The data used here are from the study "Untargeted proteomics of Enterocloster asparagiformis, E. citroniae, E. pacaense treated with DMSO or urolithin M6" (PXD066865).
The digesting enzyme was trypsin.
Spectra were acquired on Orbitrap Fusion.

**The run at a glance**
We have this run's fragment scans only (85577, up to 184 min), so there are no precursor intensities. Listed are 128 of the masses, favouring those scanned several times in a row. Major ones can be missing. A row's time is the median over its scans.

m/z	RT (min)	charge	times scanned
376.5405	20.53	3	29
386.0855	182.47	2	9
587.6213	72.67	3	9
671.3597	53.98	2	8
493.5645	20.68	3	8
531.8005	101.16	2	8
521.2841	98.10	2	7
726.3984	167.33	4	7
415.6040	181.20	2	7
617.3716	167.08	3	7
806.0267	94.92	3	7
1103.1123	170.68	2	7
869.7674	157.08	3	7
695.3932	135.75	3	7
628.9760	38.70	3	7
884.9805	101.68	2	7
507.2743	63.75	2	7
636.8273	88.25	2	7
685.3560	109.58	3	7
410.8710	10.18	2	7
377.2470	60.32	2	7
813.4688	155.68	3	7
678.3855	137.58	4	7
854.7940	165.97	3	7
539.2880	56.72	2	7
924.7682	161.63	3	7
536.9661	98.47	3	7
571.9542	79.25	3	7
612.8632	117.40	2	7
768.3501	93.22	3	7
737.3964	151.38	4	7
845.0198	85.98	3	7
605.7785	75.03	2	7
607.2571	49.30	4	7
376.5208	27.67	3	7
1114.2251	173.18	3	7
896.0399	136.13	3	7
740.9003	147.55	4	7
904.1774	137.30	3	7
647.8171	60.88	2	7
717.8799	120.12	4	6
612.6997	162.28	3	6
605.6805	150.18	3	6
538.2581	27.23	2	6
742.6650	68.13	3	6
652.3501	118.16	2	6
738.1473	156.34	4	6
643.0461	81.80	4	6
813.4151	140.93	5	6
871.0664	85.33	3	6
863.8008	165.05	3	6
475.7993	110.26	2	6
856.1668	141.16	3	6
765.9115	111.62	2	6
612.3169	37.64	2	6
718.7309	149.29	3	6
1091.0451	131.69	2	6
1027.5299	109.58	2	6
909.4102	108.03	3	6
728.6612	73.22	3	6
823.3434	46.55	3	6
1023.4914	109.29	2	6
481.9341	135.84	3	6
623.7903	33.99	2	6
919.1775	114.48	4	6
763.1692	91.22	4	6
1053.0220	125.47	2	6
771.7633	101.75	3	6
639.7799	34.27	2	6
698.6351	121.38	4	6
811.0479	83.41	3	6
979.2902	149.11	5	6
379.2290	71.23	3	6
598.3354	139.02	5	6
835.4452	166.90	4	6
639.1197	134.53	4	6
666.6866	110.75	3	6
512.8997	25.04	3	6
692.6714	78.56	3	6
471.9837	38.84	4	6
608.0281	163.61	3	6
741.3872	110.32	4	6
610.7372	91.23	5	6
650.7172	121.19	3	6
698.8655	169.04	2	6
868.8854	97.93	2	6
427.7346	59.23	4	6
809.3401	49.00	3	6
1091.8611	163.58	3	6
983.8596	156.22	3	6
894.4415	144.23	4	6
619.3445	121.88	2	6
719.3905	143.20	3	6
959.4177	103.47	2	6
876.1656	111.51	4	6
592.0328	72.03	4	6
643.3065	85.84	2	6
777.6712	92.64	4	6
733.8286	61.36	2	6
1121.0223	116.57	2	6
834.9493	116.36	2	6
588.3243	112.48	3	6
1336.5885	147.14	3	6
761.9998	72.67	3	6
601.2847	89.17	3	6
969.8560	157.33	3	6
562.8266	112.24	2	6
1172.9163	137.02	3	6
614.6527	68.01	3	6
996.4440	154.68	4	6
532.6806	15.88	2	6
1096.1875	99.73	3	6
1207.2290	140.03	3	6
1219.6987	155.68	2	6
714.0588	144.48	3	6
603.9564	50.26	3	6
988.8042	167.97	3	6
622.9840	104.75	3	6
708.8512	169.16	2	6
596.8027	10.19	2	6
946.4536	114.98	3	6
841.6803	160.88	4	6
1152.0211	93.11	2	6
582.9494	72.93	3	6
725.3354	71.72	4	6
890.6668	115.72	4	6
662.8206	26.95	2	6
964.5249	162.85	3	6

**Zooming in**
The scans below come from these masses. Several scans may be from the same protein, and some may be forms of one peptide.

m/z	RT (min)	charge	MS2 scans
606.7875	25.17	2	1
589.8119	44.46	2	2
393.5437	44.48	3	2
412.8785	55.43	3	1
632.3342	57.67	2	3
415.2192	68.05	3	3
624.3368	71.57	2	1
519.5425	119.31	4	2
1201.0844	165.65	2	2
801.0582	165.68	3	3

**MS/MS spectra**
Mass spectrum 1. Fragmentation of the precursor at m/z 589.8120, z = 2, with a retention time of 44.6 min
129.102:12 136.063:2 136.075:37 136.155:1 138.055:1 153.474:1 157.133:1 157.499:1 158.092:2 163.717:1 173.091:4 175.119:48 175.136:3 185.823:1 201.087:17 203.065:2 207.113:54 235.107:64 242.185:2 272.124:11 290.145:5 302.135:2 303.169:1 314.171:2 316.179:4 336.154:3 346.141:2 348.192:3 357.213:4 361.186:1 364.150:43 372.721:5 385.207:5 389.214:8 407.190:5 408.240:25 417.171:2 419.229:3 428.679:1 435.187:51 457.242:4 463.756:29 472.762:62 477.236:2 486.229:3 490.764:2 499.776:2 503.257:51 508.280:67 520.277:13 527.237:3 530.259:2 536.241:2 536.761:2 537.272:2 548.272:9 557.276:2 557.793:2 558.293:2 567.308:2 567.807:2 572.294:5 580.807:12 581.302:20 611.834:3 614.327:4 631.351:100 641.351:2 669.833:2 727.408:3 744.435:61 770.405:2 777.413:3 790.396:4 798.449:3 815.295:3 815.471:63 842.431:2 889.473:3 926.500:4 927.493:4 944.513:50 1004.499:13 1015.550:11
Peak assignments: 136.075 (immonium Y), 158.092 (y1-NH3), 173.091 (int AE-CO), 175.119 (y1), 201.087 (int AE), 207.113 (a2), 235.107 (b2), 242.185 (int IK), 272.124 (int AEA), 290.145 (y2), 314.171 (int EAI), 316.179 (y5^2), 336.154 (a3), 346.141 (b3-H2O), 364.150 (b3), 372.721 (y6^2), 385.207 (int AEAI), 389.214 (y3), 407.190 (a4), 408.240 (y7^2), 435.187 (b4), 457.242 (int KNVD), 463.756 (y8-H2O^2), 472.762 (y8^2), 486.229 (y4-NH3), 503.257 (y4), 508.280 (y9^2), 520.277 (a5), 530.259 (b5-H2O), 548.272 (b5), 580.807 (precursor-H2O^2), 581.302 (precursor-NH3^2), 614.327 (y5-NH3), 631.351 (y5), 727.408 (y6-NH3), 744.435 (y6), 798.449 (y7-NH3), 815.471 (y7), 889.473 (b8), 926.500 (y8-H2O), 927.493 (y8-NH3), 944.513 (y8), 1004.499 (b9), 1015.550 (y9)
Match: YAEAIKNVDR
Confidence: 99%
Not ruled out: n/a

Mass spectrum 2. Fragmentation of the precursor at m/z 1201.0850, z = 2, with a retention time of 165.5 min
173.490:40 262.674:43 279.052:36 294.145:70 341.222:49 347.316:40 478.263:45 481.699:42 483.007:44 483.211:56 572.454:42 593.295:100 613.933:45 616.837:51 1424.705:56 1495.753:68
Peak assignments: 294.145 (y2), 478.263 (y4), 593.295 (y5), 1424.705 (y12), 1495.753 (y13)
Match: ASFTEEQLADNFQTLIDAIM[+15.9949]K
Confidence: 90%
Not ruled out: n/a

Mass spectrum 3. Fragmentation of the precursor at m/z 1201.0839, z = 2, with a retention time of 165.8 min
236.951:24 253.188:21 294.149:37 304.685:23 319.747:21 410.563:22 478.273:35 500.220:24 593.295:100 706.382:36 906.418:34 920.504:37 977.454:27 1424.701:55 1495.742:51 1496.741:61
Same precursor as scan 2 and at about the same time. Shared peaks include scan 2's y2, y4, y5, y12 and y13.
Peak assignments: 294.149 (y2), 478.273 (y4), 593.295 (y5), 706.382 (y6), 906.418 (b8), 920.504 (y8), 977.454 (b9), 1424.701 (y12), 1495.742 (y13), 1496.741 (y13 M+1)
Match: ASFTEEQLADNFQTLIDAIM[+15.9949]K
Confidence: 90%
Not ruled out: n/a

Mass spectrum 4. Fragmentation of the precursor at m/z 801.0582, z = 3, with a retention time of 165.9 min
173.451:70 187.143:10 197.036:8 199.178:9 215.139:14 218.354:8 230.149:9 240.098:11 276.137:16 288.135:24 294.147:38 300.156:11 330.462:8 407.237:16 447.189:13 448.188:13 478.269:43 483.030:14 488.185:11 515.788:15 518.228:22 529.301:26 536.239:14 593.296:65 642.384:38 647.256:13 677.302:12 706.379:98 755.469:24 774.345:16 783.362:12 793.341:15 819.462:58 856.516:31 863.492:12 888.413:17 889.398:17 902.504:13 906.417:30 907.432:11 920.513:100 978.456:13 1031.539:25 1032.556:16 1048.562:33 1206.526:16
The same neutral mass as scan 3, in a different charge state and at about the same time. The peaks in common include that scan's b8, y2, y4, y5, y6 and y8.
Peak assignments: 187.143 (int TL-CO), 215.139 (int TL), 230.149 (y2-CH4SO), 276.137 (y2-H2O), 288.135 (b3-H2O), 294.147 (y2), 300.156 (int LAD), 407.237 (y3), 447.189 (int DAIM[+15.9949]), 478.269 (y4), 515.788 (y9-H2O^2), 518.228 (b5-H2O), 529.301 (y5-CH4SO), 536.239 (b5), 593.296 (y5), 642.384 (y6-CH4SO), 706.379 (y6), 755.469 (y7-CH4SO), 793.341 (b7), 819.462 (y7), 856.516 (y8-CH4SO), 888.413 (b8-H2O), 889.398 (b8-NH3), 902.504 (y8-H2O), 906.417 (b8), 920.513 (y8), 1031.539 (y9-NH3), 1048.562 (y9), 1206.526 (b11)
Match: ASFTEEQLADNFQTLIDAIM[+15.9949]K
Confidence: 99%
Not ruled out: n/a

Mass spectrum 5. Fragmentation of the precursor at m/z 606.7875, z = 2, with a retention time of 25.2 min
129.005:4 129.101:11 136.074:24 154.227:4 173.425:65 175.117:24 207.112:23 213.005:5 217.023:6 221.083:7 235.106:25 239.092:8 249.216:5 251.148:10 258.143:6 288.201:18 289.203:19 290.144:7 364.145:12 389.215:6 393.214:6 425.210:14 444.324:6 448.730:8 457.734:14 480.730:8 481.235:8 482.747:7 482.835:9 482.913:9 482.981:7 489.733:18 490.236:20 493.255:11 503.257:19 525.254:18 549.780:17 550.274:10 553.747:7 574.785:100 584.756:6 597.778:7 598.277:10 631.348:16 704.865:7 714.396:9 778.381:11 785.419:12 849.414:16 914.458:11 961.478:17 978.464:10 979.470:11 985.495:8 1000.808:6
Peak assignments: 136.074 (immonium Y), 175.117 (y1), 207.112 (a2), 235.106 (b2), 290.144 (y2), 364.145 (b3), 389.215 (y3), 393.214 (y7-CH4SO^2), 425.210 (y7^2), 457.734 (y8-CH4SO^2), 480.730 (y8-H2O^2), 481.235 (y8-H2O^2 M+1), 489.733 (y8^2), 490.236 (y8^2 M+1), 493.255 (y9-CH4SO^2), 503.257 (y4), 525.254 (y9^2), 574.785 (precursor-CH4SO^2), 597.778 (precursor-H2O^2), 598.277 (precursor-NH3^2), 631.348 (y5), 778.381 (y6), 785.419 (y7-CH4SO), 849.414 (y7), 914.458 (y8-CH4SO), 978.464 (y8), 979.470 (y8 M+1), 985.495 (y9-CH4SO)
Match: YAEAM[+15.9949]KNVDR
Confidence: 99%
Not ruled out: n/a

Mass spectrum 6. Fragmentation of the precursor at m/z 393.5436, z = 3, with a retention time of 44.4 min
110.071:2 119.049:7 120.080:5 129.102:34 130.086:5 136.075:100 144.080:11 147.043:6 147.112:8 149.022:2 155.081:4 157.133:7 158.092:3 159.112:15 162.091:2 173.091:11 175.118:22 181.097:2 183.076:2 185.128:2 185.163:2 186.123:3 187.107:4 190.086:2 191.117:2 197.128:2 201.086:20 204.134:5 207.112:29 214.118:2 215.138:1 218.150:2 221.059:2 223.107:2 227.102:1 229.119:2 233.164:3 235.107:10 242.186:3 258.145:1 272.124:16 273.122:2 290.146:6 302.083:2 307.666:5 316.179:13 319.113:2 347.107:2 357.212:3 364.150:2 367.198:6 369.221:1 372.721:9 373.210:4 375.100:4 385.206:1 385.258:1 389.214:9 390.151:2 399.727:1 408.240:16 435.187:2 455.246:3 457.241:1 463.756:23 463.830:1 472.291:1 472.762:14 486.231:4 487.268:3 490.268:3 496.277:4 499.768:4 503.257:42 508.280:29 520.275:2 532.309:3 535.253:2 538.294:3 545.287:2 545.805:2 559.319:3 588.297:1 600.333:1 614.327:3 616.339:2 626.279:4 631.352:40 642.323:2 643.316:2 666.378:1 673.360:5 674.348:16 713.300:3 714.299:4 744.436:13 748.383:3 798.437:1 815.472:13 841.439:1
Same neutral mass as scan 1, in a different charge state and at about the same time. Shared peaks include scan 1's y5, y5^2, y6, y6^2, y7, y7^2, y8^2 and y9^2.
Peak assignments: 136.075 (immonium Y), 157.133 (int AI-CO), 158.092 (y1-NH3), 173.091 (int AE-CO), 175.118 (y1), 183.076 (int AE-H2O), 185.128 (int AI), 186.123 (int NV-CO), 201.086 (int AE), 207.112 (a2), 214.118 (int NV), 235.107 (b2), 242.186 (int IK), 272.124 (int AEA), 273.122 (y2-NH3), 290.146 (y2), 307.666 (y5-NH3^2), 316.179 (y5^2), 364.150 (b3), 372.721 (y6^2), 385.206 (int AEAI), 389.214 (y3), 399.727 (y7-NH3^2), 408.240 (y7^2), 435.187 (b4), 457.241 (int KNVD), 463.756 (y8-H2O^2), 472.762 (y8^2), 486.231 (y4-NH3), 499.768 (y9-NH3^2), 503.257 (y4), 508.280 (y9^2), 614.327 (y5-NH3), 631.352 (y5), 744.436 (y6), 815.472 (y7)
Match: YAEAIKNVDR
Confidence: 99%
Not ruled out: n/a

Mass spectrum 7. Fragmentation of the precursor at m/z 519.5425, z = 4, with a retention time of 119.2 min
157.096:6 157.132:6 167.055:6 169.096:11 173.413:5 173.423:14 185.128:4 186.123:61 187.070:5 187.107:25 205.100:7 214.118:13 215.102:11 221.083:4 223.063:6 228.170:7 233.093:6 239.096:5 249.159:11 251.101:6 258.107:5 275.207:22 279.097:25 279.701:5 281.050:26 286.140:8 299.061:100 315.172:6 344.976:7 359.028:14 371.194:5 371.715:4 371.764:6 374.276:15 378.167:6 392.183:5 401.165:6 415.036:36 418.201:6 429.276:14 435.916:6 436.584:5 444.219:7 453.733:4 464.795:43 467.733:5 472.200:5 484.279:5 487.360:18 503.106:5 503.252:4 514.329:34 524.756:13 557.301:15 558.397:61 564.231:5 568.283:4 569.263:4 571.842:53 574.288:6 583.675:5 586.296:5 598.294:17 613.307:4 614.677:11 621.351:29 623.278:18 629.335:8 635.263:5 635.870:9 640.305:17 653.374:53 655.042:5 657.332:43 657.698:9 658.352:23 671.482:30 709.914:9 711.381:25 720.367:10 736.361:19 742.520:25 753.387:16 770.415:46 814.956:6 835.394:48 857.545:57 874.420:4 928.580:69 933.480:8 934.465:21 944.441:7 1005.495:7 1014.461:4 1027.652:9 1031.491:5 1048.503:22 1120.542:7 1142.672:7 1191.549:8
Peak assignments: 157.132 (int AL-CO), 185.128 (int AL), 186.123 (a2), 187.070 (int AD), 187.107 (int VD-CO), 214.118 (b2), 215.102 (int VD), 228.170 (int VK), 251.101 (int YD-CO), 258.107 (int ADA), 275.207 (y2), 279.097 (int YD), 279.701 (y5^2), 286.140 (int DVA), 371.194 (int ADAI), 371.764 (y7^2), 374.276 (y3), 378.167 (int YDV), 392.183 (int LYD), 401.165 (int DVAD), 429.276 (y8^2), 435.916 (y12^3), 444.219 (int DRTA), 464.795 (y9^2), 487.360 (y4), 514.329 (y10^2), 524.756 (b9^2), 558.397 (y5), 568.283 (b5-H2O), 569.263 (b5-NH3), 571.842 (y11^2), 574.288 (b10^2), 586.296 (b5), 621.351 (y17^3), 629.335 (a6), 640.305 (b6-NH3), 653.374 (y12^2), 657.332 (b6), 671.482 (y6), 709.914 (y13^2), 742.520 (y7), 753.387 (b7-NH3), 770.415 (b7), 857.545 (y8), 928.580 (y9), 933.480 (b8), 1027.652 (y10), 1048.503 (b9), 1142.672 (y11)
Match: NVDRTALYDVADAIALVKK
Confidence: 99%
Not ruled out: n/a

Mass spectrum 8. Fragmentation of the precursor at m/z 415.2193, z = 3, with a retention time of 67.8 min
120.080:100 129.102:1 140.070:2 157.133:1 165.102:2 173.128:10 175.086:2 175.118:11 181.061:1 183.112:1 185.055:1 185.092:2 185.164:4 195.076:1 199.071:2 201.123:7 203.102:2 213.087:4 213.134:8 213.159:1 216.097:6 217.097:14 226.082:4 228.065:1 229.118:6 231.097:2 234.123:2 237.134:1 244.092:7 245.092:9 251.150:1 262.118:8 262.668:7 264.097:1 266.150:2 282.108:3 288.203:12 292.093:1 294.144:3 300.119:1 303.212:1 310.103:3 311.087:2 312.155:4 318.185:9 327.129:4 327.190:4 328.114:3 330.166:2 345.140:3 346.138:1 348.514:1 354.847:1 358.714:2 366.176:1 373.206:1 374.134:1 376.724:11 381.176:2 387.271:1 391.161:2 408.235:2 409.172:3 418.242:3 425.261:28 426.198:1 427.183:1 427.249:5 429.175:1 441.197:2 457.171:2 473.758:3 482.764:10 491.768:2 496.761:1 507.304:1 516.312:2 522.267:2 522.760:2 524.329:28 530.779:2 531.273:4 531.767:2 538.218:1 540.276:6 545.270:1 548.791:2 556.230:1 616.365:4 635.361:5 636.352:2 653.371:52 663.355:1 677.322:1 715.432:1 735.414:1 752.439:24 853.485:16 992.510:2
Peak assignments: 120.080 (immonium F), 173.128 (int TV-CO), 175.118 (y1), 183.112 (int TV-H2O), 201.123 (int TV), 203.102 (int ET-CO), 213.087 (int ET-H2O), 213.134 (y3^2), 216.097 (int NE-CO), 226.082 (int NE-H2O), 229.118 (int VE), 231.097 (int ET), 234.123 (a2), 237.134 (int VH), 244.092 (int NE), 245.092 (b2-NH3), 251.150 (int HI), 262.118 (b2), 262.668 (y4^2), 288.203 (y2), 312.155 (int ETV-H2O), 318.185 (y5-H2O^2), 327.129 (int NET-H2O), 327.190 (y5^2), 330.166 (int ETV), 345.140 (int NET), 366.176 (int EVH), 374.134 (b3-NH3), 376.724 (y6^2), 391.161 (b3), 408.235 (y3-NH3), 418.242 (y7-H2O^2), 425.261 (y3), 427.249 (y7^2), 482.764 (y8-H2O^2), 491.768 (y8^2), 507.304 (y4-NH3), 524.329 (y4), 540.276 (y9-NH3^2), 548.791 (y9^2), 635.361 (y5-H2O), 653.371 (y5), 735.414 (y6-NH3), 752.439 (y6), 853.485 (y7)
Match: FNETVEVHIR
Confidence: 99%
Not ruled out: n/a

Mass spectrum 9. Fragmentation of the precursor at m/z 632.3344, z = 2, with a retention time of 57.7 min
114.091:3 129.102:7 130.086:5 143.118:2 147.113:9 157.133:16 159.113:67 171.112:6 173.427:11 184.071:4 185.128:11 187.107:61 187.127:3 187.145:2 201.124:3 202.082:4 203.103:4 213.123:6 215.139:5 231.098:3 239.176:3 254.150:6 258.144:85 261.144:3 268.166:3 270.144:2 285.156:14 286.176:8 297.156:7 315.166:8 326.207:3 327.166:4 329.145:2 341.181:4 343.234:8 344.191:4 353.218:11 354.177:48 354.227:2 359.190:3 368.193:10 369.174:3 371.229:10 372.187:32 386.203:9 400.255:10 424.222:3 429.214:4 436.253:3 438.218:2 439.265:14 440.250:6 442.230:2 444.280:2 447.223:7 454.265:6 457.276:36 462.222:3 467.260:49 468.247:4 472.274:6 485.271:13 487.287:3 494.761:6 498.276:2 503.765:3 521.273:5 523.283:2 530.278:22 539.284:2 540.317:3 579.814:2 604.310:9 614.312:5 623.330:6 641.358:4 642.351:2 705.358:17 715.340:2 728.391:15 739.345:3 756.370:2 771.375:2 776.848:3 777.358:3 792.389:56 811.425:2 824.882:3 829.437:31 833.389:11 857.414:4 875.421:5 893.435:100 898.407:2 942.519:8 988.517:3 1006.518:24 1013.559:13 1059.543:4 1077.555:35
Peak assignments: 129.102 (y1-H2O), 130.086 (y1-NH3), 143.118 (int VA-CO), 147.113 (y1), 157.133 (int AL-CO), 159.113 (a2), 171.112 (int VA), 185.128 (int AL), 187.107 (b2), 187.145 (int LT-CO), 215.139 (int LT), 254.150 (int PGV), 258.144 (b3), 286.176 (y3-NH3), 343.234 (a4), 353.218 (b4-H2O), 371.229 (b4), 400.255 (y4), 438.218 (y9-H2O^2), 440.250 (y5-NH3), 444.280 (a5), 447.223 (y9^2), 454.265 (b5-H2O), 457.276 (y5), 472.274 (b5), 494.761 (y10-H2O^2), 503.765 (y10^2), 530.278 (y11-H2O^2), 539.284 (y11^2), 540.317 (y6-CH4SO), 579.814 (y12-H2O^2), 604.310 (y6), 623.330 (precursor-H2O^2), 641.358 (y7-CH4SO), 642.351 (b7-H2O), 705.358 (y7), 728.391 (y8-CH4SO), 792.389 (y8), 829.437 (y9-CH4SO), 875.421 (y9-H2O), 893.435 (y9), 942.519 (y10-CH4SO), 988.517 (y10-H2O), 1006.518 (y10), 1013.559 (y11-CH4SO), 1059.543 (y11-H2O), 1077.555 (y11)
Match: SVALTSTM[+15.9949]GPGVK
Confidence: 98%
Not ruled out: n/a

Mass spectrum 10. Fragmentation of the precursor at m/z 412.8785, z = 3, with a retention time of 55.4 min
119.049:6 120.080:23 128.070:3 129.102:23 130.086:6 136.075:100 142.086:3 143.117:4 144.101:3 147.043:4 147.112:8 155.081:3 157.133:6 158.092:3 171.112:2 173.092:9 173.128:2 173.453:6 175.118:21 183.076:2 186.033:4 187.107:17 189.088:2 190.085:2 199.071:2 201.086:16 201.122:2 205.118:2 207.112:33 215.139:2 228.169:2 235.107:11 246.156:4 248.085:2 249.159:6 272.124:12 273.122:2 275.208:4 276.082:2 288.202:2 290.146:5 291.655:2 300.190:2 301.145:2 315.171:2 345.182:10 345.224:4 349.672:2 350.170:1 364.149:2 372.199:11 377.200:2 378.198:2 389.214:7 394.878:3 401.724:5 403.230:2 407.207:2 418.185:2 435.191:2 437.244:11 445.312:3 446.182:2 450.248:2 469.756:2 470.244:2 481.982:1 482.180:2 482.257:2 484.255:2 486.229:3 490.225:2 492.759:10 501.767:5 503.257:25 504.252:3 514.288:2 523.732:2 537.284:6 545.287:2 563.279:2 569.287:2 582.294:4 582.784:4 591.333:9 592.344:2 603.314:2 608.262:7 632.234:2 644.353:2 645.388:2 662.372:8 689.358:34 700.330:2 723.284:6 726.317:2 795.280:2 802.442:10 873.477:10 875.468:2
Against scan 1, this peptide measures about 58.00 Da heavier. Shared peaks include that scan's b2, b3, b4, y1, y2, y3 and y4. Moved by the same mass, divided by the ion's charge: scan 1's y5 to 689.358, y5^2 to 345.182, y6 to 802.442, y6^2 to 401.724, y7 to 873.477.
Peak assignments: 136.075 (immonium Y), 158.092 (y1-NH3), 173.092 (int AE-CO), 175.118 (y1), 183.076 (int AE-H2O), 201.086 (int AE), 207.112 (a2), 235.107 (b2), 272.124 (int AEA), 273.122 (y2-NH3), 290.146 (y2), 300.190 (int IK[+58.0055]), 345.182 (y5^2), 364.149 (b3), 389.214 (y3), 401.724 (y6^2), 407.207 (precursor-NH3^3), 435.191 (b4), 437.244 (y7^2), 486.229 (y4-NH3), 492.759 (y8-H2O^2), 501.767 (y8^2), 503.257 (y4), 537.284 (y9^2), 689.358 (y5), 802.442 (y6), 873.477 (y7)
Match: YAEAIK[+58.0055]NVDR
Confidence: 75%
Not ruled out: another sequence or form [25%]

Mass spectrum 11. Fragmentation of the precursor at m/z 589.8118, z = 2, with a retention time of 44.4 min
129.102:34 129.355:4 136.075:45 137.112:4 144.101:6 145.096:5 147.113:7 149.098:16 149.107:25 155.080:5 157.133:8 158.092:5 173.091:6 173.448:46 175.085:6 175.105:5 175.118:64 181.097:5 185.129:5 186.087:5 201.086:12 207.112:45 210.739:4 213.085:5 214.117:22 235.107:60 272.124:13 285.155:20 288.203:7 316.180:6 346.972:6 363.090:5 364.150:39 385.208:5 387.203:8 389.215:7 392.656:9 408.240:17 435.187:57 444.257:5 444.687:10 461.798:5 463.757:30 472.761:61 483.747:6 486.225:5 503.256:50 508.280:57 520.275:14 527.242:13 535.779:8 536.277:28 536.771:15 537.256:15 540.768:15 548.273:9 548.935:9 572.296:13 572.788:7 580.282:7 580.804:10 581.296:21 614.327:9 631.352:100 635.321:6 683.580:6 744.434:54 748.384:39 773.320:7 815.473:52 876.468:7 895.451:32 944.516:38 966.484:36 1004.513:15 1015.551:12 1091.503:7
The same neutral mass as scan 6, in a different charge state and at about the same time. Shared peaks include that scan's y4, y5, y5^2, y6, y7, y7^2, y8^2 and y9^2.
Peak assignments: 136.075 (immonium Y), 157.133 (int AI-CO), 158.092 (y1-NH3), 173.091 (int AE-CO), 175.118 (y1), 185.129 (int AI), 201.086 (int AE), 207.112 (a2), 214.117 (int NV), 235.107 (b2), 272.124 (int AEA), 316.180 (y5^2), 364.150 (b3), 385.208 (int AEAI), 389.215 (y3), 408.240 (y7^2), 435.187 (b4), 463.757 (y8-H2O^2), 472.761 (y8^2), 503.256 (y4), 508.280 (y9^2), 520.275 (a5), 548.273 (b5), 580.804 (precursor-H2O^2), 581.296 (precursor-NH3^2), 614.327 (y5-NH3), 631.352 (y5), 744.434 (y6), 815.473 (y7), 944.516 (y8), 1004.513 (b9), 1015.551 (y9)
Match: YAEAIKNVDR
Confidence: 99%
Not ruled out: n/a

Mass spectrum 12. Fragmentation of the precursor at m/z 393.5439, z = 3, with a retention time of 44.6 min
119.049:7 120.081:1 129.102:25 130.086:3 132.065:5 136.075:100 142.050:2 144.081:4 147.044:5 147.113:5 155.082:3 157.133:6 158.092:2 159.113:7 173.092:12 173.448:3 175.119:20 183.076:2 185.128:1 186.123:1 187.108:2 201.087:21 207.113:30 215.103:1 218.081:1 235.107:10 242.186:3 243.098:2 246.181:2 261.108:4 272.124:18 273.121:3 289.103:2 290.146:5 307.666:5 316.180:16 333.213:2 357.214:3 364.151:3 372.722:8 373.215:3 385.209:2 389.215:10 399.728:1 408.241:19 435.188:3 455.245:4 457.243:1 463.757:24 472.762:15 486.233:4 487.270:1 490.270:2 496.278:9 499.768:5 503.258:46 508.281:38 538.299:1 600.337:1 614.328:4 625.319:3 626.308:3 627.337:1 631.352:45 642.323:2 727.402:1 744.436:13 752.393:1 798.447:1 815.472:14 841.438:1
Same neutral mass as scan 1, at another charge and at about the same time. Recurring here: scan 1's y5, y5^2, y6, y6^2, y7, y7^2, y8^2 and y9^2.
Peak assignments: 136.075 (immonium Y), 157.133 (int AI-CO), 158.092 (y1-NH3), 173.092 (int AE-CO), 175.119 (y1), 183.076 (int AE-H2O), 185.128 (int AI), 187.108 (int VD-CO), 201.087 (int AE), 207.113 (a2), 215.103 (int VD), 235.107 (b2), 242.186 (int IK), 272.124 (int AEA), 273.121 (y2-NH3), 290.146 (y2), 307.666 (y5-NH3^2), 316.180 (y5^2), 364.151 (b3), 372.722 (y6^2), 385.209 (int AEAI), 389.215 (y3), 399.728 (y7-NH3^2), 408.241 (y7^2), 435.188 (b4), 457.243 (int KNVD), 463.757 (y8-H2O^2), 472.762 (y8^2), 486.233 (y4-NH3), 499.768 (y9-NH3^2), 503.258 (y4), 508.281 (y9^2), 614.328 (y5-NH3), 631.352 (y5), 744.436 (y6), 798.447 (y7-NH3), 815.472 (y7)
Match: YAEAIKNVDR
Confidence: 99%
Not ruled out: n/a

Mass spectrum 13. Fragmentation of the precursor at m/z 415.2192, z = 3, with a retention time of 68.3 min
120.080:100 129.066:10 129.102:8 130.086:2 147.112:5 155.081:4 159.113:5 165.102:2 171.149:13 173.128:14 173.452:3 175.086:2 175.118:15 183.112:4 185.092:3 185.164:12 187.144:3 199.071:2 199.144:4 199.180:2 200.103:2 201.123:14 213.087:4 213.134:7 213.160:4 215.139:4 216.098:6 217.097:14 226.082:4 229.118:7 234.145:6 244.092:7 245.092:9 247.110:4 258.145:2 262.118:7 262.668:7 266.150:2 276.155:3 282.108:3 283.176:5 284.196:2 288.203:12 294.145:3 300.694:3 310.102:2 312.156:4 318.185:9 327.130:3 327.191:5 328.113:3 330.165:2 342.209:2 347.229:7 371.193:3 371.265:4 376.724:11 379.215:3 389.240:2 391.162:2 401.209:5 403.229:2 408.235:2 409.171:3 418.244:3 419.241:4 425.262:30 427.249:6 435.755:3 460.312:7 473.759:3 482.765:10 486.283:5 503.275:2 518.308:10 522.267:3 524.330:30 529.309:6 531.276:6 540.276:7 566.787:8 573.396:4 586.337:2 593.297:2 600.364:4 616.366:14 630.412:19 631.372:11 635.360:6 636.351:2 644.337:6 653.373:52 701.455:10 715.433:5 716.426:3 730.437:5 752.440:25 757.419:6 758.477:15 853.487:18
The same precursor as scan 8 and at about the same time. Shared peaks include scan 8's y4, y4^2, y5, y5^2, y6, y6^2, y7 and y7^2.
Peak assignments: 120.080 (immonium F), 173.128 (int TV-CO), 175.118 (y1), 183.112 (int TV-H2O), 201.123 (int TV), 213.134 (y3^2), 216.098 (int NE-CO), 226.082 (int NE-H2O), 229.118 (int VE), 244.092 (int NE), 245.092 (b2-NH3), 262.118 (b2), 262.668 (y4^2), 288.203 (y2), 312.156 (int ETV-H2O), 318.185 (y5-H2O^2), 327.191 (y5^2), 330.165 (int ETV), 376.724 (y6^2), 391.162 (b3), 408.235 (y3-NH3), 418.244 (y7-H2O^2), 425.262 (y3), 427.249 (y7^2), 482.765 (y8-H2O^2), 524.330 (y4), 540.276 (y9-NH3^2), 635.360 (y5-H2O), 636.351 (y5-NH3), 653.373 (y5), 752.440 (y6), 853.487 (y7)
Match: FNETVEVHIR
Confidence: 99%
Not ruled out: n/a

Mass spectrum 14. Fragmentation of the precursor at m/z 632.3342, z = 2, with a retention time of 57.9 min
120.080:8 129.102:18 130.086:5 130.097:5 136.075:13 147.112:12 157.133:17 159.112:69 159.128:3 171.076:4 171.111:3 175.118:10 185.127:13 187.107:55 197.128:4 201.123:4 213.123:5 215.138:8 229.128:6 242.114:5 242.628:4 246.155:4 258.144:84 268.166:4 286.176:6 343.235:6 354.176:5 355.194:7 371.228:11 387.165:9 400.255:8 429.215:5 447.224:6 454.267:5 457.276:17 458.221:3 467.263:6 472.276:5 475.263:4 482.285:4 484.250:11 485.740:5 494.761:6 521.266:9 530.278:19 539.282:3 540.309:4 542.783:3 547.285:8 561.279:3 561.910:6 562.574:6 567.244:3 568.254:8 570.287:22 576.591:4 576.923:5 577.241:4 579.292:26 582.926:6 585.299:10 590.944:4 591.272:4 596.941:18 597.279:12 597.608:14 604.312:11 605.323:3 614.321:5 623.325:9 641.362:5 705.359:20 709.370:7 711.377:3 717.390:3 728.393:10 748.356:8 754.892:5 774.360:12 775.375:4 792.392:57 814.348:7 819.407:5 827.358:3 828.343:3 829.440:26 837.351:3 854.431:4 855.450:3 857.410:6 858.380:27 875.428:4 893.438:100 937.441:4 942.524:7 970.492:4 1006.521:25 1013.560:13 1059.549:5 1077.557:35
The same precursor as scan 9 and at about the same time. The peaks in common include scan 9's y6, y7, y8, y9, y9^2, y10, y11 and y11^2.
Peak assignments: 129.102 (y1-H2O), 130.086 (y1-NH3), 147.112 (y1), 157.133 (int AL-CO), 159.112 (a2), 171.111 (int VA), 185.127 (int AL), 187.107 (b2), 197.128 (int LT-H2O), 215.138 (int LT), 258.144 (b3), 286.176 (y3-NH3), 343.235 (a4), 371.228 (b4), 400.255 (y4), 447.224 (y9^2), 454.267 (b5-H2O), 457.276 (y5), 472.276 (b5), 494.761 (y10-H2O^2), 530.278 (y11-H2O^2), 539.282 (y11^2), 604.312 (y6), 623.325 (precursor-H2O^2), 641.362 (y7-CH4SO), 705.359 (y7), 728.393 (y8-CH4SO), 792.392 (y8), 829.440 (y9-CH4SO), 875.428 (y9-H2O), 893.438 (y9), 942.524 (y10-CH4SO), 1006.521 (y10), 1013.560 (y11-CH4SO), 1059.549 (y11-H2O), 1077.557 (y11)
Match: SVALTSTM[+15.9949]GPGVK
Confidence: 99%
Not ruled out: n/a

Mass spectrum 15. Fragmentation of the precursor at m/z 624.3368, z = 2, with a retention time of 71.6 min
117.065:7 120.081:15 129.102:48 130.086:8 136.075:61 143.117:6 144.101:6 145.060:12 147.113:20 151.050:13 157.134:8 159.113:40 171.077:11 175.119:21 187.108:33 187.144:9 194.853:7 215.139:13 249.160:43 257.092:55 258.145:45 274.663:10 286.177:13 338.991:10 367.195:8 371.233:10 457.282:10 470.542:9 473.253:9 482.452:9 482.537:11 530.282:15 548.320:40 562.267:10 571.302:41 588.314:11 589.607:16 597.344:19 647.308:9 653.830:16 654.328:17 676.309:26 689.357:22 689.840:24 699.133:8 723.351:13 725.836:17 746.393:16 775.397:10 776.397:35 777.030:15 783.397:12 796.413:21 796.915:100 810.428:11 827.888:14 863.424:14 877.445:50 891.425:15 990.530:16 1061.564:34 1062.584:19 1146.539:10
Relative to scan 14, the neutral mass is about 15.99 Da lighter. Shared peaks include scan 14's b2, b3, b4, y1 and y5. Shifted by that mass: scan 14's y6 to 588.314, y7 to 689.357, y8 to 776.397, y9 to 877.445, y10 to 990.530.
Peak assignments: 129.102 (y1-H2O), 130.086 (y1-NH3), 147.113 (y1), 159.113 (a2), 187.108 (b2), 258.145 (b3), 286.177 (y3-NH3), 371.233 (b4), 457.282 (y5), 588.314 (y6), 689.357 (y7), 776.397 (y8), 877.445 (y9), 990.530 (y10), 1061.564 (y11)
Match: SVALTSTMGPGVK
Confidence: 99%
Not ruled out: n/a

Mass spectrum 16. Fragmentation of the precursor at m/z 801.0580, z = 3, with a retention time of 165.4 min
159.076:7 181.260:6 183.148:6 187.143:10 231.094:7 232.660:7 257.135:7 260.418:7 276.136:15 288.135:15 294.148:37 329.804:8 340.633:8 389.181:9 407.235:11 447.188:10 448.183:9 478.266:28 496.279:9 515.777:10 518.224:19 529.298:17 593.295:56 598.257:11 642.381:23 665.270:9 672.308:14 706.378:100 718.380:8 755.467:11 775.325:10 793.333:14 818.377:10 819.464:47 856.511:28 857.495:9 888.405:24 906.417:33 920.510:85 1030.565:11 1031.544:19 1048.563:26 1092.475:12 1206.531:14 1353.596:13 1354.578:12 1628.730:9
The same precursor as scan 4 and at about the same time. The peaks in common include that scan's y2, y3, y4, y5, y6, y7, y8 and y9.
Peak assignments: 159.076 (b2), 276.136 (y2-H2O), 288.135 (b3-H2O), 294.148 (y2), 389.181 (b4-H2O), 407.235 (y3), 447.188 (int DAIM[+15.9949]), 448.183 (int ADNF), 478.266 (y4), 515.777 (y9-H2O^2), 518.224 (b5-H2O), 529.298 (y5-CH4SO), 593.295 (y5), 642.381 (y6-CH4SO), 665.270 (b6), 706.378 (y6), 755.467 (y7-CH4SO), 775.325 (b7-H2O), 793.333 (b7), 819.464 (y7), 856.511 (y8-CH4SO), 888.405 (b8-H2O), 906.417 (b8), 920.510 (y8), 1030.565 (y9-H2O), 1031.544 (y9-NH3), 1048.563 (y9), 1092.475 (b10), 1206.531 (b11), 1353.596 (b12)
Match: ASFTEEQLADNFQTLIDAIM[+15.9949]K
Confidence: 99%
Not ruled out: n/a

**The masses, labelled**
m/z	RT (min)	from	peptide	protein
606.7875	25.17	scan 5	YAEAM[+15.9949]KNVDR	rplA
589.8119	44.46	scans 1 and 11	YAEAIKNVDR	a variant or close relative of rplA
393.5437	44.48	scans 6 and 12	YAEAIKNVDR	a variant or close relative of rplA
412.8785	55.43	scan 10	YAEAIK[+58.0055]NVDR (uncertain)	a variant or close relative of rplA, if the peptide is right
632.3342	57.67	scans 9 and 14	SVALTSTM[+15.9949]GPGVK	a variant or close relative of rplA
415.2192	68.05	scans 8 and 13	FNETVEVHIR	a variant or close relative of rplA
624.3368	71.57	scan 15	SVALTSTMGPGVK	a variant or close relative of rplA
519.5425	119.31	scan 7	NVDRTALYDVADAIALVKK	rplA
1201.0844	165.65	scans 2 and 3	ASFTEEQLADNFQTLIDAIM[+15.9949]K	a variant or close relative of rplA
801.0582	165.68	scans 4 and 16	ASFTEEQLADNFQTLIDAIM[+15.9949]K	a variant or close relative of rplA

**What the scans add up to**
- Scans 1, 2, 3, 4, 5, 6, 7, 8, 9, 11, 12, 13, 14, 15 and 16: 6 peptides of Large ribosomal subunit protein uL1 (rplA, A0A3E2V0V4, Enterocloster citroniae) or of its close relatives. Scan 10 may belong here too.